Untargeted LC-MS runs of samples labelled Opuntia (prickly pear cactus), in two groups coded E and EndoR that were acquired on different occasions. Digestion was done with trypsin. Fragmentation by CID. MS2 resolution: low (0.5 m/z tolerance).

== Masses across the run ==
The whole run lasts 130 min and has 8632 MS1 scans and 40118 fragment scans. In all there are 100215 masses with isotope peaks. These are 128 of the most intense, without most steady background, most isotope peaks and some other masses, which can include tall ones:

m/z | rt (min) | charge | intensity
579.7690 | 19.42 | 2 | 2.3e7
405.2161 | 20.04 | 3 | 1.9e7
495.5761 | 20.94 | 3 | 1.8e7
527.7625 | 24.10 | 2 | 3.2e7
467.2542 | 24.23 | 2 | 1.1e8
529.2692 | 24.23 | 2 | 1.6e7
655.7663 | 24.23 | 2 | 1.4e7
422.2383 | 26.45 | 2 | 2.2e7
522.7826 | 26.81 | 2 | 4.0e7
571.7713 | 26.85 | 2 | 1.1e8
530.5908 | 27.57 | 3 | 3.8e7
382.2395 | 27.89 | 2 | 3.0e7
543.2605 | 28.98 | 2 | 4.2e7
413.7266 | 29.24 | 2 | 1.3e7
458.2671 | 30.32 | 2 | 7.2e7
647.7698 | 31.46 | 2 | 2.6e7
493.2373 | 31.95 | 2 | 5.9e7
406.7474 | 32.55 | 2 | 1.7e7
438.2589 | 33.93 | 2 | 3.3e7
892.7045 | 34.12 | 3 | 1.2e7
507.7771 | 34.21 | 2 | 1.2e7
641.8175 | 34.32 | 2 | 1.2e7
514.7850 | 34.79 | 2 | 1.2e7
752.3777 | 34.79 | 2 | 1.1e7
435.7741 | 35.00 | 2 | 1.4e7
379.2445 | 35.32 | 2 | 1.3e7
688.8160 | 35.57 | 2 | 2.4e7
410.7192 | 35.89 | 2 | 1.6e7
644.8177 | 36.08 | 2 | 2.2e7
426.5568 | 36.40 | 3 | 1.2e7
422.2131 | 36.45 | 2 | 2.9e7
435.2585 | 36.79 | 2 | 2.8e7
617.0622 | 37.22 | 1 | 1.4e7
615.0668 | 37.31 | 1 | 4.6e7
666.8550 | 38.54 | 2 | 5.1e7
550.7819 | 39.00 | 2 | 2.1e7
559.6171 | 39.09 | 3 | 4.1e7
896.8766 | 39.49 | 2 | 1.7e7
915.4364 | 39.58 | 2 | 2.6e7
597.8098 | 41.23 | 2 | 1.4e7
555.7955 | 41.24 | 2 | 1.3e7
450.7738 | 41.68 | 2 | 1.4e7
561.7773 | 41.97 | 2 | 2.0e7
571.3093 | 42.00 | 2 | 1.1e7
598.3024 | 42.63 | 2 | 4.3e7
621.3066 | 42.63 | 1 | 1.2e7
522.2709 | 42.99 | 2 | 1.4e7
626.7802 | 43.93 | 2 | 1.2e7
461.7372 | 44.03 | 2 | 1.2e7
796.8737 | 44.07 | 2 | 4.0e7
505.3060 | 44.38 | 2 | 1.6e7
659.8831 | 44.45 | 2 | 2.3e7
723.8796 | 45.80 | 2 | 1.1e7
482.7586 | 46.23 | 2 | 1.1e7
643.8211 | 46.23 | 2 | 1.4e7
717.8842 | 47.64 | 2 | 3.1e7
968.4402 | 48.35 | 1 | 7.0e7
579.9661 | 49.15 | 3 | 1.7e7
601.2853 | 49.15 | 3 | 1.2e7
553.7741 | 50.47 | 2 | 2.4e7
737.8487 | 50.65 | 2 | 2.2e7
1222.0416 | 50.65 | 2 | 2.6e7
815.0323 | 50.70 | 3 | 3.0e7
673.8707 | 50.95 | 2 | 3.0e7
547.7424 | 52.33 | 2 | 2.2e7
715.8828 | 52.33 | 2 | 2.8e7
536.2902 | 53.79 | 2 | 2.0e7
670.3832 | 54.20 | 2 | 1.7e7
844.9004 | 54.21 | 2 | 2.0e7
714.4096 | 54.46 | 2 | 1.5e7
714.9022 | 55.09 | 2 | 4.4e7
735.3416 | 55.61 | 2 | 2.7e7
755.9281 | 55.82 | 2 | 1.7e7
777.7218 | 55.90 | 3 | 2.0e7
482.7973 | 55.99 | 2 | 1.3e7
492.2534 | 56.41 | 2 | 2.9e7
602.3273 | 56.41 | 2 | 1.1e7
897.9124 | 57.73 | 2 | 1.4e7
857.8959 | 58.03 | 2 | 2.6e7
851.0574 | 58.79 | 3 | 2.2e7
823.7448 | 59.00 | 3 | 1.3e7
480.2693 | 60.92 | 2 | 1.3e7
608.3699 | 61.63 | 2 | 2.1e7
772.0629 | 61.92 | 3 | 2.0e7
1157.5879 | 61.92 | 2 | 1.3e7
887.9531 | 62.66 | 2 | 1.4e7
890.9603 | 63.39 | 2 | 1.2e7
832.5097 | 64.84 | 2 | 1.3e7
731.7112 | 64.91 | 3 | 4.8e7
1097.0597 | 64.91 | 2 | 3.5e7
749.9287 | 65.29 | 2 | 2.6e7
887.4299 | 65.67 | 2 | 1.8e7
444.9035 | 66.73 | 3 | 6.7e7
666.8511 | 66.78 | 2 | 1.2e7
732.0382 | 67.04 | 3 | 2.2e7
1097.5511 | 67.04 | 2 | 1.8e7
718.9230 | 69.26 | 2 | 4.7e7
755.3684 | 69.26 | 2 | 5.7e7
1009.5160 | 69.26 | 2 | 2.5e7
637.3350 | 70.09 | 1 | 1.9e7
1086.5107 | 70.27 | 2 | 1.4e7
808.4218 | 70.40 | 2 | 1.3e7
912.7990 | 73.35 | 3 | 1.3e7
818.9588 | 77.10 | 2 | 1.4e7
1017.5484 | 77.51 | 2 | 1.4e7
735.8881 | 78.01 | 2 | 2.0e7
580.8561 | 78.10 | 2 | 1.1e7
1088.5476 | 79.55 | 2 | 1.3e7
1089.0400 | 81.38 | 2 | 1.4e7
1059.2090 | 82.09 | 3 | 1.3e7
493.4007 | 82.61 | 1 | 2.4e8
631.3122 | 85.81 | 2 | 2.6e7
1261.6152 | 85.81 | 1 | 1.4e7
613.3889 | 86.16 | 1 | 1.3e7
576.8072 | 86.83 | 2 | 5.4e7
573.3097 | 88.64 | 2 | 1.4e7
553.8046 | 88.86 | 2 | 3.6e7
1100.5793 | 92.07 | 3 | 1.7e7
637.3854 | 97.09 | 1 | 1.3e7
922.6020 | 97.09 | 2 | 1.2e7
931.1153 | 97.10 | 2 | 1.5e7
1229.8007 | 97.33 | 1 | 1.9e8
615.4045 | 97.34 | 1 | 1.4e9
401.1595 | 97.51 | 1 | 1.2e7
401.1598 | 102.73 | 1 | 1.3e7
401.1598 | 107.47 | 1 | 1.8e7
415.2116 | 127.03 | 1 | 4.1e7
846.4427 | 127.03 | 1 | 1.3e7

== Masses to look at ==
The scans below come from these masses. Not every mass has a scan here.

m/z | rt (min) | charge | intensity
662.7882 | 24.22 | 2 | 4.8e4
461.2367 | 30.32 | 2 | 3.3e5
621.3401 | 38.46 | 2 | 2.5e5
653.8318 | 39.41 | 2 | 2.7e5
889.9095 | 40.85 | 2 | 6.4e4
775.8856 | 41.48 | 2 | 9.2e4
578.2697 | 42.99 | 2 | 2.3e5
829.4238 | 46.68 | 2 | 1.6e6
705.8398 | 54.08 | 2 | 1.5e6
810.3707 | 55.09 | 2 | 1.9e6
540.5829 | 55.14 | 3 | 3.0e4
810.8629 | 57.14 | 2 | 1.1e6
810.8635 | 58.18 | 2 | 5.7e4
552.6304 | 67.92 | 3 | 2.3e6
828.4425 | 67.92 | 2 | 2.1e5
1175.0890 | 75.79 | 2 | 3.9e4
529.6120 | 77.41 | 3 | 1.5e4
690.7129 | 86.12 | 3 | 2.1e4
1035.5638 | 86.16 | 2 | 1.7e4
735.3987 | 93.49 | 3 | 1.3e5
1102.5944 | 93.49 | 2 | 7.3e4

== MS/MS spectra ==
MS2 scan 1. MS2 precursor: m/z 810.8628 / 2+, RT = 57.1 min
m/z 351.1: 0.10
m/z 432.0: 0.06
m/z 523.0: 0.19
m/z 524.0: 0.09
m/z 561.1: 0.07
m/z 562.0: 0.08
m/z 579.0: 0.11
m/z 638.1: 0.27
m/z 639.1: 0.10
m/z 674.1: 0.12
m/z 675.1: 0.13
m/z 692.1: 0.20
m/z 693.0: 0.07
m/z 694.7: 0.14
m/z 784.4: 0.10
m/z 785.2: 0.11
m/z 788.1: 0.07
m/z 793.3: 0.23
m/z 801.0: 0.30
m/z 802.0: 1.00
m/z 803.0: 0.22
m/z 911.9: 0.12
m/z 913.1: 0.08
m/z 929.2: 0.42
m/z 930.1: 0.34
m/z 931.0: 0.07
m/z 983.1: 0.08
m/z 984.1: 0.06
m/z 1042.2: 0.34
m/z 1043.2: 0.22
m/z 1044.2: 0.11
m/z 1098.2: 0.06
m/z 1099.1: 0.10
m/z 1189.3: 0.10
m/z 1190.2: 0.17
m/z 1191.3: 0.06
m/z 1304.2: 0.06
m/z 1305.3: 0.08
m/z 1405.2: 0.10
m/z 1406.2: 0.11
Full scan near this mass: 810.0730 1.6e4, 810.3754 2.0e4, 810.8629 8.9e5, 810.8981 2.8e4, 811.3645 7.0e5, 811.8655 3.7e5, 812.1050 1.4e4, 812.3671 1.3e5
Fragment matches: 351.1 = y3, 432.0 = b4, 523.0 = y5, 561.1 = b5-H2O, 562.0 = b5-NH3, 579.0 = b5, 638.1 = y6, 639.1 = y6 iso1, 674.1 = b6-H2O, 675.1 = b6-NH3, 692.1 = b6, 693.0 = b6 iso1, 801.0 = y7, 802.0 = p-H2O²⁺, 929.2 = y8, 983.1 = b8, 1042.2 = y9, 1043.2 = y9 iso1, 1098.2 = b9, 1189.3 = y10, 1304.2 = y11, 1405.2 = y12, 1406.2 = y12 iso1
Ranking:
1. TNTDFLQYN(deam)GDGFK (95%)

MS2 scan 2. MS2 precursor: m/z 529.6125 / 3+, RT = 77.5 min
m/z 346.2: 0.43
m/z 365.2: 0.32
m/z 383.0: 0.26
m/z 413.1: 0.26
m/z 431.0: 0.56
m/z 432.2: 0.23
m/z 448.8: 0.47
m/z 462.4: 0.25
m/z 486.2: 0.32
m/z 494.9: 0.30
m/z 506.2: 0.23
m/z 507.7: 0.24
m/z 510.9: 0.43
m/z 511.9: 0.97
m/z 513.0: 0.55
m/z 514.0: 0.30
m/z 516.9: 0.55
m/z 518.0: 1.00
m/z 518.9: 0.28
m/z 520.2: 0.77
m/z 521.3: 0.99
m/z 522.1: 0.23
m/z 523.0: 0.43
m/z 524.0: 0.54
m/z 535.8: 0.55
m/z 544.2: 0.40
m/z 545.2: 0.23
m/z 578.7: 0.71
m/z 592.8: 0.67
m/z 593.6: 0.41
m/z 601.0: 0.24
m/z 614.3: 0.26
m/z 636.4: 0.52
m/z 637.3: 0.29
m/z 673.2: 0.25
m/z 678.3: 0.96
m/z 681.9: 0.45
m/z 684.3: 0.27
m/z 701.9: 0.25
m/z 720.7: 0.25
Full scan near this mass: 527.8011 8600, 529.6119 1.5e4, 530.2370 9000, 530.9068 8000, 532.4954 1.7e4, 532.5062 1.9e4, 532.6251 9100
Fragment matches: 413.1 = b7²⁺ or y4-H2O, 448.8 = b8²⁺, 544.2 = y5, 578.7 = b10²⁺, 614.3 = b11²⁺
Ranking:
1. LSYEQFGAFLANVK (60%)

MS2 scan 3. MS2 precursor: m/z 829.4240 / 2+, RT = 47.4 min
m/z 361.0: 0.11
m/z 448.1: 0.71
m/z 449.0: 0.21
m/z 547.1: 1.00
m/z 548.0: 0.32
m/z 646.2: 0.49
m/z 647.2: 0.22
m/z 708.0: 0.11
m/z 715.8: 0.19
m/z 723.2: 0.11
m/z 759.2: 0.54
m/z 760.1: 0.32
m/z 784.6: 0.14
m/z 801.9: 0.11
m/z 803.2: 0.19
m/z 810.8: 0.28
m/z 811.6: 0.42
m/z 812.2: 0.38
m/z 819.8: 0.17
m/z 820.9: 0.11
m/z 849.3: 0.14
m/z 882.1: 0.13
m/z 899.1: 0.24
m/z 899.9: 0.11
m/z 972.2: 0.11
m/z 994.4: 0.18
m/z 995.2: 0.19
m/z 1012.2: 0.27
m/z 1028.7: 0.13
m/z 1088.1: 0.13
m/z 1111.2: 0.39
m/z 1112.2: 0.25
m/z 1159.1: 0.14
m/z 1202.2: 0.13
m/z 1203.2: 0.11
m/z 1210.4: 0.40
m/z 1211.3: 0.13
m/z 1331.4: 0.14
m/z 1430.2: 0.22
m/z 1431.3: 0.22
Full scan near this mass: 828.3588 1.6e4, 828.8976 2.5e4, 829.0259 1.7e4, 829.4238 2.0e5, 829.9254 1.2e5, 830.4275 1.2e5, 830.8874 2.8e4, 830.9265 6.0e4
Fragment matches: 361.0 = y3, 448.1 = y4, 449.0 = y4 iso1, 547.1 = y5, 548.0 = y5 iso1, 646.2 = y6, 647.2 = y6 iso1, 715.8 = y13²⁺, 759.2 = y7, 760.1 = y7 iso1, 882.1 = b8-NH3, 899.1 = b8, 899.9 = b8 iso1, 972.2 = y9, 995.2 = b9-NH3, 1012.2 = b9, 1111.2 = b10, 1112.2 = b10 iso1, 1202.2 = y11, 1203.2 = y11 iso1, 1210.4 = b11, 1211.3 = b11 iso1, 1331.4 = y12, 1430.2 = y13, 1431.3 = y13 iso1
Ranking:
1. VQVEDDNVLVVSGER (99%)

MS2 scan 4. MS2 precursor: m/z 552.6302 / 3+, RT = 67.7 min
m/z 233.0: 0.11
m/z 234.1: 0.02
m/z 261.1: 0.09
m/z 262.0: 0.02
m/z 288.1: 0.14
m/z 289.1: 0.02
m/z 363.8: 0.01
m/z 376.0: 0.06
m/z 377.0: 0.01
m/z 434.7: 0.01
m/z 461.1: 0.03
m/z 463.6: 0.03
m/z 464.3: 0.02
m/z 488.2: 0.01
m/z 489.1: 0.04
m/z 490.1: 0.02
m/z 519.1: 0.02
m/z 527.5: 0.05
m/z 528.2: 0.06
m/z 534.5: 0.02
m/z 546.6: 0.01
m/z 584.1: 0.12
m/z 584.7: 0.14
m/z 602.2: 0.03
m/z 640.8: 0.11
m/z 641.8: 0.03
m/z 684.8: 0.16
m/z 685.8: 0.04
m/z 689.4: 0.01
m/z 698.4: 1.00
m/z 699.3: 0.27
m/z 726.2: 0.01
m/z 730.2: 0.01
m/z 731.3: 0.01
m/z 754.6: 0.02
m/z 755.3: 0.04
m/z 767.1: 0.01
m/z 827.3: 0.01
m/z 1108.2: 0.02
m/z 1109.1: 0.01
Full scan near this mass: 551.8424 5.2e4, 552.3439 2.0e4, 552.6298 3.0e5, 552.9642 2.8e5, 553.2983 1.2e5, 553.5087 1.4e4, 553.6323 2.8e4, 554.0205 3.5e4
Fragment matches: 233.0 = a2, 261.1 = b2, 376.0 = b3, 377.0 = b3 iso1, 461.1 = a4, 463.6 = y8²⁺, 489.1 = b4, 528.2 = y9²⁺, 584.7 = y10²⁺, 602.2 = b5, 640.8 = y11²⁺, 698.4 = y12²⁺
Ranking:
1. FLDILQDLHGEDLK (90%)

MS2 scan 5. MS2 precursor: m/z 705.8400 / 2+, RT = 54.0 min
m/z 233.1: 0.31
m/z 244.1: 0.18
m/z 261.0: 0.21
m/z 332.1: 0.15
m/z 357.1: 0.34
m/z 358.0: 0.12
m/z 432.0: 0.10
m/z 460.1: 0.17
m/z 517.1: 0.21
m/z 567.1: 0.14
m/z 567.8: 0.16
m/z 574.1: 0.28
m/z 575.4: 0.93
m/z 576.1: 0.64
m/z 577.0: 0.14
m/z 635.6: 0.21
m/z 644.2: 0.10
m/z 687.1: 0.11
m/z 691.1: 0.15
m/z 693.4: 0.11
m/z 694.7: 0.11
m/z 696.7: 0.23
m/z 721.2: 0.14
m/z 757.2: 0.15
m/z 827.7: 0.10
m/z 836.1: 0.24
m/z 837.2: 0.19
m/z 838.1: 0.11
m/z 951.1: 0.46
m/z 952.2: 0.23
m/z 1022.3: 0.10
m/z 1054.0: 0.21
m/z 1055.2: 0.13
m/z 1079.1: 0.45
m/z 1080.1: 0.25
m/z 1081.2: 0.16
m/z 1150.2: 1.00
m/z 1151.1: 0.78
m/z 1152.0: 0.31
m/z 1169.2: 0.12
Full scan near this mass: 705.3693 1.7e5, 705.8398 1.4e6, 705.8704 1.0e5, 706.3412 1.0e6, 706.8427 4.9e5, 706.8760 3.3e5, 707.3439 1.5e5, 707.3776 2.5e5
Fragment matches: 233.1 = a2, 261.0 = b2, 332.1 = b3, 357.1 = y3, 358.0 = y3 iso1, 432.0 = a5, 460.1 = b5, 517.1 = y4, 574.1 = y5, 575.4 = y11²⁺, 696.7 = p-H2O²⁺, 721.2 = y6, 836.1 = y7, 951.1 = y8, 952.2 = y8 iso1, 1022.3 = y9, 1054.0 = b10, 1055.2 = b10 iso1, 1079.1 = y10, 1080.1 = y10 iso1, 1150.2 = y11, 1151.1 = y11 iso1
Ranking:
1. FIAGADDFGC(cam)PLK (99%)

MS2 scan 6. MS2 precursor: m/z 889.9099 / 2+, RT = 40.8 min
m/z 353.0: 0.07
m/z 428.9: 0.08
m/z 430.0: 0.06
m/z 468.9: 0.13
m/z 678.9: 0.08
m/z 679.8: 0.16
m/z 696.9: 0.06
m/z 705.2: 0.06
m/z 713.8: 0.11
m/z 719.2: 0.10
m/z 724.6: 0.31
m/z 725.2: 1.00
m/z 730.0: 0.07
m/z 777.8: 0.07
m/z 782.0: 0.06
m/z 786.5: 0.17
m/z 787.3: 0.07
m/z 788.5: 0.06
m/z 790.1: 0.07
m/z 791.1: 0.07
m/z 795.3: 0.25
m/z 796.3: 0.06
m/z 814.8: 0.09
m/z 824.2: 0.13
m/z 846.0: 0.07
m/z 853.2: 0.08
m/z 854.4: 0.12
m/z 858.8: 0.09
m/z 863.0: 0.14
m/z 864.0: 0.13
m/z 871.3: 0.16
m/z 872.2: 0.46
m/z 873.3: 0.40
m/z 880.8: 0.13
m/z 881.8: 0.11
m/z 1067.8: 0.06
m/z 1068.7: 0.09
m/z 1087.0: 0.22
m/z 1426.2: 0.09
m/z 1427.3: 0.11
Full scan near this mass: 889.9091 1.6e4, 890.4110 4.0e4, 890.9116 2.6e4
Fragment matches: 713.8 = b13²⁺, 795.3 = b14²⁺, 824.2 = b15²⁺, 854.4 = y15²⁺, 880.8 = p-H2O²⁺
Ranking:
1. AQLGATLNHYNNEYGN (60%)

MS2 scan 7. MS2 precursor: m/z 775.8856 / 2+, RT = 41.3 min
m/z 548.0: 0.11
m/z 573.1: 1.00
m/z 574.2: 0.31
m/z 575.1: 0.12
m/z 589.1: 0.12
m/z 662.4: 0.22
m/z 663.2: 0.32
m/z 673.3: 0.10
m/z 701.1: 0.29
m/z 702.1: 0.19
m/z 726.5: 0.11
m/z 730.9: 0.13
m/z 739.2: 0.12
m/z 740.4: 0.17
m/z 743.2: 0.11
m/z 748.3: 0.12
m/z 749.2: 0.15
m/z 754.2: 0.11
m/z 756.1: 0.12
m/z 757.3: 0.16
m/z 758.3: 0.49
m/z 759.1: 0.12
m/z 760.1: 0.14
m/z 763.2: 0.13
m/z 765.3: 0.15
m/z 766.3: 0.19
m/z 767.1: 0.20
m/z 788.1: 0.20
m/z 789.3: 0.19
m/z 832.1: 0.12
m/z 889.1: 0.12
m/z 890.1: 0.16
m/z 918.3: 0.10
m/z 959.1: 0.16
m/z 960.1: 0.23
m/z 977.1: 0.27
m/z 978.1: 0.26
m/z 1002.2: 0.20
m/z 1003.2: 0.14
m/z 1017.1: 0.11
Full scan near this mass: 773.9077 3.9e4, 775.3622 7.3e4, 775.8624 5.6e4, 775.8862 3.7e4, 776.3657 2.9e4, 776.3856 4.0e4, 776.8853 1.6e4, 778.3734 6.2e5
Fragment matches: 663.2 = y12²⁺, 701.1 = y7, 763.2 = b6, 788.1 = y8, 889.1 = y9, 1017.1 = y10
Ranking:
1. ILFC(cam)QTSPASAEAR (90%)

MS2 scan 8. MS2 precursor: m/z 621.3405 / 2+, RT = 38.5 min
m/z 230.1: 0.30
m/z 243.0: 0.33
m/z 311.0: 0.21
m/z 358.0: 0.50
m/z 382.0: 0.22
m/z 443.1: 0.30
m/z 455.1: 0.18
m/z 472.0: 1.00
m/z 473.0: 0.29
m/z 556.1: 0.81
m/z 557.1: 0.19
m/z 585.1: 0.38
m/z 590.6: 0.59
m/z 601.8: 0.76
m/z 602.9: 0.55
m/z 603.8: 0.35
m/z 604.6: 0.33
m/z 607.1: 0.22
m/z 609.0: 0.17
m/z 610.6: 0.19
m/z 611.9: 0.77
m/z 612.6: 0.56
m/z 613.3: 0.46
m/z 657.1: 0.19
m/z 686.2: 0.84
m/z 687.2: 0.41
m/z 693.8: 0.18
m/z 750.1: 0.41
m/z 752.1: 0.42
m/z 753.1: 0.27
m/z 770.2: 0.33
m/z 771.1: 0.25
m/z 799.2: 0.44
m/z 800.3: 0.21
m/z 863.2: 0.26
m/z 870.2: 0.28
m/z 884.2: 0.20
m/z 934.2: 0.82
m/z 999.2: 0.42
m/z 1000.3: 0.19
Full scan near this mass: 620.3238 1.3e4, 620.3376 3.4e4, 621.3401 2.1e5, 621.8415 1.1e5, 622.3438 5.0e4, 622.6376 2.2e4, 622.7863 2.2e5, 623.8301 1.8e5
Fragment matches: 243.0 = b2, 358.0 = y3, 443.1 = b4, 472.0 = y4, 473.0 = y4 iso1, 556.1 = b5, 557.1 = b5 iso1, 585.1 = y5, 611.9 = p-H2O²⁺, 657.1 = b6, 686.2 = y6, 687.2 = y6 iso1, 770.2 = b7, 799.2 = y7, 800.3 = y7 iso1, 870.2 = y8, 884.2 = b8, 999.2 = y9, 1000.3 = y9 iso1
Ranking:
1. LEEALTINPNK (99%)

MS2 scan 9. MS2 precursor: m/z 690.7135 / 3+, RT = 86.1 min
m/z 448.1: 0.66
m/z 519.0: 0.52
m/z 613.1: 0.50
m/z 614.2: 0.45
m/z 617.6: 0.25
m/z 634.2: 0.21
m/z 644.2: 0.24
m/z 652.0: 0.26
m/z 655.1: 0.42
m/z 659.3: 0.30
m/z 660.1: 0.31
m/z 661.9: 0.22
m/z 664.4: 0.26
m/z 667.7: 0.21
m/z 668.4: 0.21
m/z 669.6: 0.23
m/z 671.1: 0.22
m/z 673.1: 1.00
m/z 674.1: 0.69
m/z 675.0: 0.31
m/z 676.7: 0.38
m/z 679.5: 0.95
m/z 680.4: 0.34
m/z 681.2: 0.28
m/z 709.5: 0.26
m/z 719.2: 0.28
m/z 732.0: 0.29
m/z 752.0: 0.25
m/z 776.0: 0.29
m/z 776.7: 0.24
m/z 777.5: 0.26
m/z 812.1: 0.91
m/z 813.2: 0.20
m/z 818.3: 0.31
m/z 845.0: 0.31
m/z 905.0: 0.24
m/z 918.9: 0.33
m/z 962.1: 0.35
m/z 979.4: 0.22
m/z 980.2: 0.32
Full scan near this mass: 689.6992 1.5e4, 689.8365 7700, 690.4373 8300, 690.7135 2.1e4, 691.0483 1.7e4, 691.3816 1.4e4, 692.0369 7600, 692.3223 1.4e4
Fragment matches: 448.1 = y4, 519.0 = b12²⁺ or y5, 660.1 = y13²⁺, 709.5 = y14²⁺, 776.7 = b16²⁺, 812.1 = b17²⁺, 818.3 = y7, 918.9 = b19²⁺, 979.4 = b11 or y20²⁺
Ranking:
1. LAQGVLAVAGVGSEWLADVSK (90%)

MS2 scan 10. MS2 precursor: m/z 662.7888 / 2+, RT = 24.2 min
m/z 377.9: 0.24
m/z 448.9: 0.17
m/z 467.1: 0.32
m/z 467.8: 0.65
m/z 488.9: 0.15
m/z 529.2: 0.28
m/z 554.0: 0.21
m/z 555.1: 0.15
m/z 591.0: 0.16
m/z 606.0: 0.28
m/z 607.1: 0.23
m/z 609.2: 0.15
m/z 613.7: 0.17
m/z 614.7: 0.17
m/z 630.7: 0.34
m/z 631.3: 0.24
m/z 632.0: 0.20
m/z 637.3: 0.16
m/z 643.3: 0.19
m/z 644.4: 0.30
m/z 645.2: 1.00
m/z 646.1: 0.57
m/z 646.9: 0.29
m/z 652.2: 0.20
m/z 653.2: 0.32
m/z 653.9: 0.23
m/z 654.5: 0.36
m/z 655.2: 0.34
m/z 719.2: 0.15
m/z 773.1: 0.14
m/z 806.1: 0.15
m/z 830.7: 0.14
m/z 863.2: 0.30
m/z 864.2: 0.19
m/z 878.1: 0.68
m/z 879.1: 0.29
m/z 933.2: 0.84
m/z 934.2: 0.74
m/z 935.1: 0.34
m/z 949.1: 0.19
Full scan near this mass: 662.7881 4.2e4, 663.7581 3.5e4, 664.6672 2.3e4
Fragment matches: 606.0 = y5 or b6, 653.9 = p-H2O²⁺, 719.2 = y6 or b7, 806.1 = y7, 863.2 = y8, 864.2 = y8 iso1
Ranking:
1. ENSMGSIQEDSK (90%)

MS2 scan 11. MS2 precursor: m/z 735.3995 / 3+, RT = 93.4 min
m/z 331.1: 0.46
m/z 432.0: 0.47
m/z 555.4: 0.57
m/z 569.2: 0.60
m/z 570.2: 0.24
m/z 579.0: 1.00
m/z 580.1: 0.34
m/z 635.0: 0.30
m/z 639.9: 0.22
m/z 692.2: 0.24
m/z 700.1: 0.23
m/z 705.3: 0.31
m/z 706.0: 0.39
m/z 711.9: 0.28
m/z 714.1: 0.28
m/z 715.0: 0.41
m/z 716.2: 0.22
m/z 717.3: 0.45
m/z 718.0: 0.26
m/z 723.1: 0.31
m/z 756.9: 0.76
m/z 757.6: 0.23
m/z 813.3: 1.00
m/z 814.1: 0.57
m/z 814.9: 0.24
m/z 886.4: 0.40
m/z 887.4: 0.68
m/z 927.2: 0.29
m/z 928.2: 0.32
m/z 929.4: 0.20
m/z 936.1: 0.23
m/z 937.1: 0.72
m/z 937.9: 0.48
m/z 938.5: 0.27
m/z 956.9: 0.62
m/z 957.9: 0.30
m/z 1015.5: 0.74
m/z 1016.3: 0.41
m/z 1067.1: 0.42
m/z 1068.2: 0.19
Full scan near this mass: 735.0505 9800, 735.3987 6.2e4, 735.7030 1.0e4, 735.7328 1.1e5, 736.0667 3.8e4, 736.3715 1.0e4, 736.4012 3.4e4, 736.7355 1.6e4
Fragment matches: 331.1 = y3, 432.0 = y4, 569.2 = b11²⁺, 579.0 = y5, 580.1 = y5 iso1, 635.0 = b12²⁺, 692.2 = y6 or b13²⁺, 756.9 = b14²⁺, 813.3 = b8 or b15²⁺, 887.4 = b16²⁺, 927.2 = b9, 936.1 = y8, 956.9 = b18-H2O²⁺, 1015.5 = b19²⁺
Ranking:
1. IPAIGVVYNPIMDELFTGVR (90%)

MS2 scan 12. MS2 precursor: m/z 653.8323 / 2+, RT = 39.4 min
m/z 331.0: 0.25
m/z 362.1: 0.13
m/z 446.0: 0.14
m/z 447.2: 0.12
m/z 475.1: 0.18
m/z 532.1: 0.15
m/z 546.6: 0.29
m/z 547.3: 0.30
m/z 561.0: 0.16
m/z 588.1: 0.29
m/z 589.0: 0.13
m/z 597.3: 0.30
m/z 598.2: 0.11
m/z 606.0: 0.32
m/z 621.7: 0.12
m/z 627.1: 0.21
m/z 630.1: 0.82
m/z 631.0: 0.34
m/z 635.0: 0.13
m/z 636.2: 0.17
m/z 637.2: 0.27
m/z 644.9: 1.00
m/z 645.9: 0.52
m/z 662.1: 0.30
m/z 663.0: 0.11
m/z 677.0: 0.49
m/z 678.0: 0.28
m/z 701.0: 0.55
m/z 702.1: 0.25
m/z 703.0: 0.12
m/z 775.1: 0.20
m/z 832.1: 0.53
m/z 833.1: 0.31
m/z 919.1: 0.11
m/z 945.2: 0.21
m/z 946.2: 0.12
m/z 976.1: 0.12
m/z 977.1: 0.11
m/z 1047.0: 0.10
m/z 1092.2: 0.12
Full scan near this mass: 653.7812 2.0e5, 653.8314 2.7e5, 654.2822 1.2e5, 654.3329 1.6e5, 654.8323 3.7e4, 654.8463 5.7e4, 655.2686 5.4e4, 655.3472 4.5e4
Fragment matches: 331.0 = y3, 362.1 = b3, 446.0 = y4, 475.1 = b4, 532.1 = b5, 546.6 = y10²⁺, 561.0 = y5, 597.3 = y11²⁺, 627.1 = b6-H2O, 644.9 = p-H2O²⁺, 662.1 = y6, 663.0 = y6 iso1, 775.1 = y7, 832.1 = y8, 833.1 = y8 iso1, 945.2 = y9, 946.2 = y9 iso1, 976.1 = b9, 1092.2 = y10
Ranking:
1. LTM(ox)LGLTDDPSK (99%)

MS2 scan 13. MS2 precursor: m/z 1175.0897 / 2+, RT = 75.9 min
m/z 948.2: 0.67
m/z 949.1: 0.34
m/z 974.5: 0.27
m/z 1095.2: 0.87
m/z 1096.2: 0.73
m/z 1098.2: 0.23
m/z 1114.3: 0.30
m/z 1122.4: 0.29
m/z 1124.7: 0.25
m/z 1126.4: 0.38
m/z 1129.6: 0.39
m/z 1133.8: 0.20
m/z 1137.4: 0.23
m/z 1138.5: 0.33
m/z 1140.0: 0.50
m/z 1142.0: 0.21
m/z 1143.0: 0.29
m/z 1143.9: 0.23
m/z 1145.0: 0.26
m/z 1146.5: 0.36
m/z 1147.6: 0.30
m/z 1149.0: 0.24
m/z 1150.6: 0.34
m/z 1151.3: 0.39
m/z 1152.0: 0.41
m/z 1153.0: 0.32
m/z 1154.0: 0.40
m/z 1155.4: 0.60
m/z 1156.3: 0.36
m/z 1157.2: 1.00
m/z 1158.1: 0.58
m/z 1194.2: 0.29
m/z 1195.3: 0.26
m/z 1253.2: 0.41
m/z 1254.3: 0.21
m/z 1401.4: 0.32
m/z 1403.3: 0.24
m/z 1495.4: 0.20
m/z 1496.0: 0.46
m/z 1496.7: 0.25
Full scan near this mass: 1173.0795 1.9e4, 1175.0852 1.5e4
Fragment matches: 948.2 = y8, 949.1 = y8 iso1, 1095.2 = y9, 1096.2 = y9 iso1, 1137.4 = b10-NH3, 1194.2 = y10, 1195.3 = y10 iso1, 1253.2 = b11, 1254.3 = b11 iso1
Ranking:
1. NLNIVEDDQIVFPEEAVFEK picked at isotope +1 (30%)
2. VQNVIEDDQIVFPEEAVFEK picked at isotope +1 (10%)

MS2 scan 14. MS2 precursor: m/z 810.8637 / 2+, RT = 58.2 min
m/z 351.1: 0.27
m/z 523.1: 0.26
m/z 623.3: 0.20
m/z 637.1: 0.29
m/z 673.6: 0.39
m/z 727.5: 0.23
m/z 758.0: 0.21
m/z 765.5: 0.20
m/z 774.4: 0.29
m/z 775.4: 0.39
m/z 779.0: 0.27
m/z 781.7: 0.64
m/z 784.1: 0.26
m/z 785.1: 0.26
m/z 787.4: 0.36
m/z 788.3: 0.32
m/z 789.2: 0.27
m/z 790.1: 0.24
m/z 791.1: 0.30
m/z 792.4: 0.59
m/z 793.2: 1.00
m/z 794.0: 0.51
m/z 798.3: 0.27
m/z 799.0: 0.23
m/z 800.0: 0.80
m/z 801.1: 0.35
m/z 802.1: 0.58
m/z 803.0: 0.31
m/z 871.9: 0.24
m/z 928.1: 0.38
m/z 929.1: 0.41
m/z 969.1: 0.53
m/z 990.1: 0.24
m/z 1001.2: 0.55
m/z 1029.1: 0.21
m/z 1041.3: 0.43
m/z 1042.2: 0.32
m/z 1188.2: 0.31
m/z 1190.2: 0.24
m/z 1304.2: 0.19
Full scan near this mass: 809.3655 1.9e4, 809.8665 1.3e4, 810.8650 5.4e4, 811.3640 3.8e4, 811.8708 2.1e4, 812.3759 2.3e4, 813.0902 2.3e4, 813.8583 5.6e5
Fragment matches: 351.1 = y3, 523.1 = y5, 637.1 = y6, 800.0 = y7, 801.1 = y7 iso1, 928.1 = y8, 1041.3 = y9, 1042.2 = y9 iso1, 1188.2 = y10
Ranking:
1. TN(deam)TDFLQYNGDGFK (80%)
2. TNTDFLQYN(deam)GDGFK (5%)
3. TNTDFLQ(deam)YNGDGFK (5%)

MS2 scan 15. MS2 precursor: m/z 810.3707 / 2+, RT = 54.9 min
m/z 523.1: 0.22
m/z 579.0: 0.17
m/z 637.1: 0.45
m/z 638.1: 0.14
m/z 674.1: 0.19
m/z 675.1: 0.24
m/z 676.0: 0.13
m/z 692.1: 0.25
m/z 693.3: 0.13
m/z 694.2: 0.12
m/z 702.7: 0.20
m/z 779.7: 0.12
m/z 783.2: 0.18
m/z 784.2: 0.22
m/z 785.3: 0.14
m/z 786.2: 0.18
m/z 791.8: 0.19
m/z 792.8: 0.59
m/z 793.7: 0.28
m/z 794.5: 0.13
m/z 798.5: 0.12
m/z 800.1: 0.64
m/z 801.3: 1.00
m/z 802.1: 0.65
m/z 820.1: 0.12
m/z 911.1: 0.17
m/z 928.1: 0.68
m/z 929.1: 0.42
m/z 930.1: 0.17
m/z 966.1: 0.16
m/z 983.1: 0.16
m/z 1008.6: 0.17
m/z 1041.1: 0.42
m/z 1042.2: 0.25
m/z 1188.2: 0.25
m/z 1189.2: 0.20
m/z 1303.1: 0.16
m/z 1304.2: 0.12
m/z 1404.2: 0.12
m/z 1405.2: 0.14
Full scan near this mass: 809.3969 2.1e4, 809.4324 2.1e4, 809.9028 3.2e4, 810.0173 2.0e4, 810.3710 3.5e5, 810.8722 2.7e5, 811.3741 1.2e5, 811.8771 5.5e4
Relative to scan 1, the neutral mass is about 0.98 Da lighter. The peaks in common include that scan's b5, b6, b8 and y5.
Fragment matches: 523.1 = y5, 579.0 = b5, 637.1 = y6, 638.1 = y6 iso1, 674.1 = b6-H2O, 675.1 = b6-NH3, 676.0 = b6-NH3 iso1, 692.1 = b6, 702.7 = y12²⁺, 800.1 = y7, 801.3 = p-H2O²⁺, 820.1 = b7, 928.1 = y8, 929.1 = y8 iso1, 966.1 = b8-NH3, 983.1 = b8, 1041.1 = y9, 1042.2 = y9 iso1, 1188.2 = y10, 1189.2 = y10 iso1
Ranking:
1. TNTDFLQYNGDGFK (99%)

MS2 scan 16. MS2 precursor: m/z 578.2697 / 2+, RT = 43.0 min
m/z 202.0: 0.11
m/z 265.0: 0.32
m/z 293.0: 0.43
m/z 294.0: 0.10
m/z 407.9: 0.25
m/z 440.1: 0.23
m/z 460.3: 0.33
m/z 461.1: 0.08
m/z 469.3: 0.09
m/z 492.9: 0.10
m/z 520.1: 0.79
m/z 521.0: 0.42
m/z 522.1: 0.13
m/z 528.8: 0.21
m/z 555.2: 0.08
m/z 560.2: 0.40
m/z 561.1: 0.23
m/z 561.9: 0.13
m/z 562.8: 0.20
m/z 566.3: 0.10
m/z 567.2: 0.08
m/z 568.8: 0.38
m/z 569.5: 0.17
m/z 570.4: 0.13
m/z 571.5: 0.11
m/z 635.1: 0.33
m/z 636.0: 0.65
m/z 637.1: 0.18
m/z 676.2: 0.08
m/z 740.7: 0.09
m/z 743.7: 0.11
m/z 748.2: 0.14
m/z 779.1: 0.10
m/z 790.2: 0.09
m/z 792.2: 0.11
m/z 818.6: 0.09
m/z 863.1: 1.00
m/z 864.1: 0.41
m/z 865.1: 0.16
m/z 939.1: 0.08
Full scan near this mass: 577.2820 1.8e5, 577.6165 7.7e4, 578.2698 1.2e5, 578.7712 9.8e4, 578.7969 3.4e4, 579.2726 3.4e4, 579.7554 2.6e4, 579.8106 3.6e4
Fragment matches: 265.0 = a2, 293.0 = b2, 407.9 = b3, 520.1 = y4, 568.8 = p-H2O²⁺, 635.1 = y5, 636.0 = b5, 637.1 = b5 iso1, 748.2 = y6, 863.1 = y7, 864.1 = y7 iso1
Ranking:
1. YEDLDPTFR (99%)

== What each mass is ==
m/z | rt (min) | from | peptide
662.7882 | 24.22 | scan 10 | ENSMGSIQEDSK
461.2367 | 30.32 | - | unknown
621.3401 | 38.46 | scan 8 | LEEALTINPNK
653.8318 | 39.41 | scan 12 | LTM(ox)LGLTDDPSK
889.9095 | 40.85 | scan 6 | AQLGATLNHYNNEYGN (uncertain)
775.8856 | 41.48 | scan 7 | ILFC(cam)QTSPASAEAR
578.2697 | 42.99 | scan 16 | YEDLDPTFR
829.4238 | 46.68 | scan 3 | VQVEDDNVLVVSGER
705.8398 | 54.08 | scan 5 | FIAGADDFGC(cam)PLK
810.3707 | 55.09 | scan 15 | TNTDFLQYNGDGFK
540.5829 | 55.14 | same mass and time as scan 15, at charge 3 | TNTDFLQYNGDGFK
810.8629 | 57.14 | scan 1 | TNTDFLQYN(deam)GDGFK
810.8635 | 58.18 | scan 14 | TN(deam)TDFLQYNGDGFK (site uncertain)
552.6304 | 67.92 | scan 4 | FLDILQDLHGEDLK
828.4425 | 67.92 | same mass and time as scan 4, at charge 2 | FLDILQDLHGEDLK
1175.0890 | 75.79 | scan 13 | NLNIVEDDQIVFPEEAVFEK picked at isotope +1 (only a guess)
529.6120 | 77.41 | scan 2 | LSYEQFGAFLANVK (uncertain)
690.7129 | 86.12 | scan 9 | LAQGVLAVAGVGSEWLADVSK
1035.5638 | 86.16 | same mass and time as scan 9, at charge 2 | LAQGVLAVAGVGSEWLADVSK
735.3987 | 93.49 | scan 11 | IPAIGVVYNPIMDELFTGVR
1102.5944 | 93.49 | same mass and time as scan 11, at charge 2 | IPAIGVVYNPIMDELFTGVR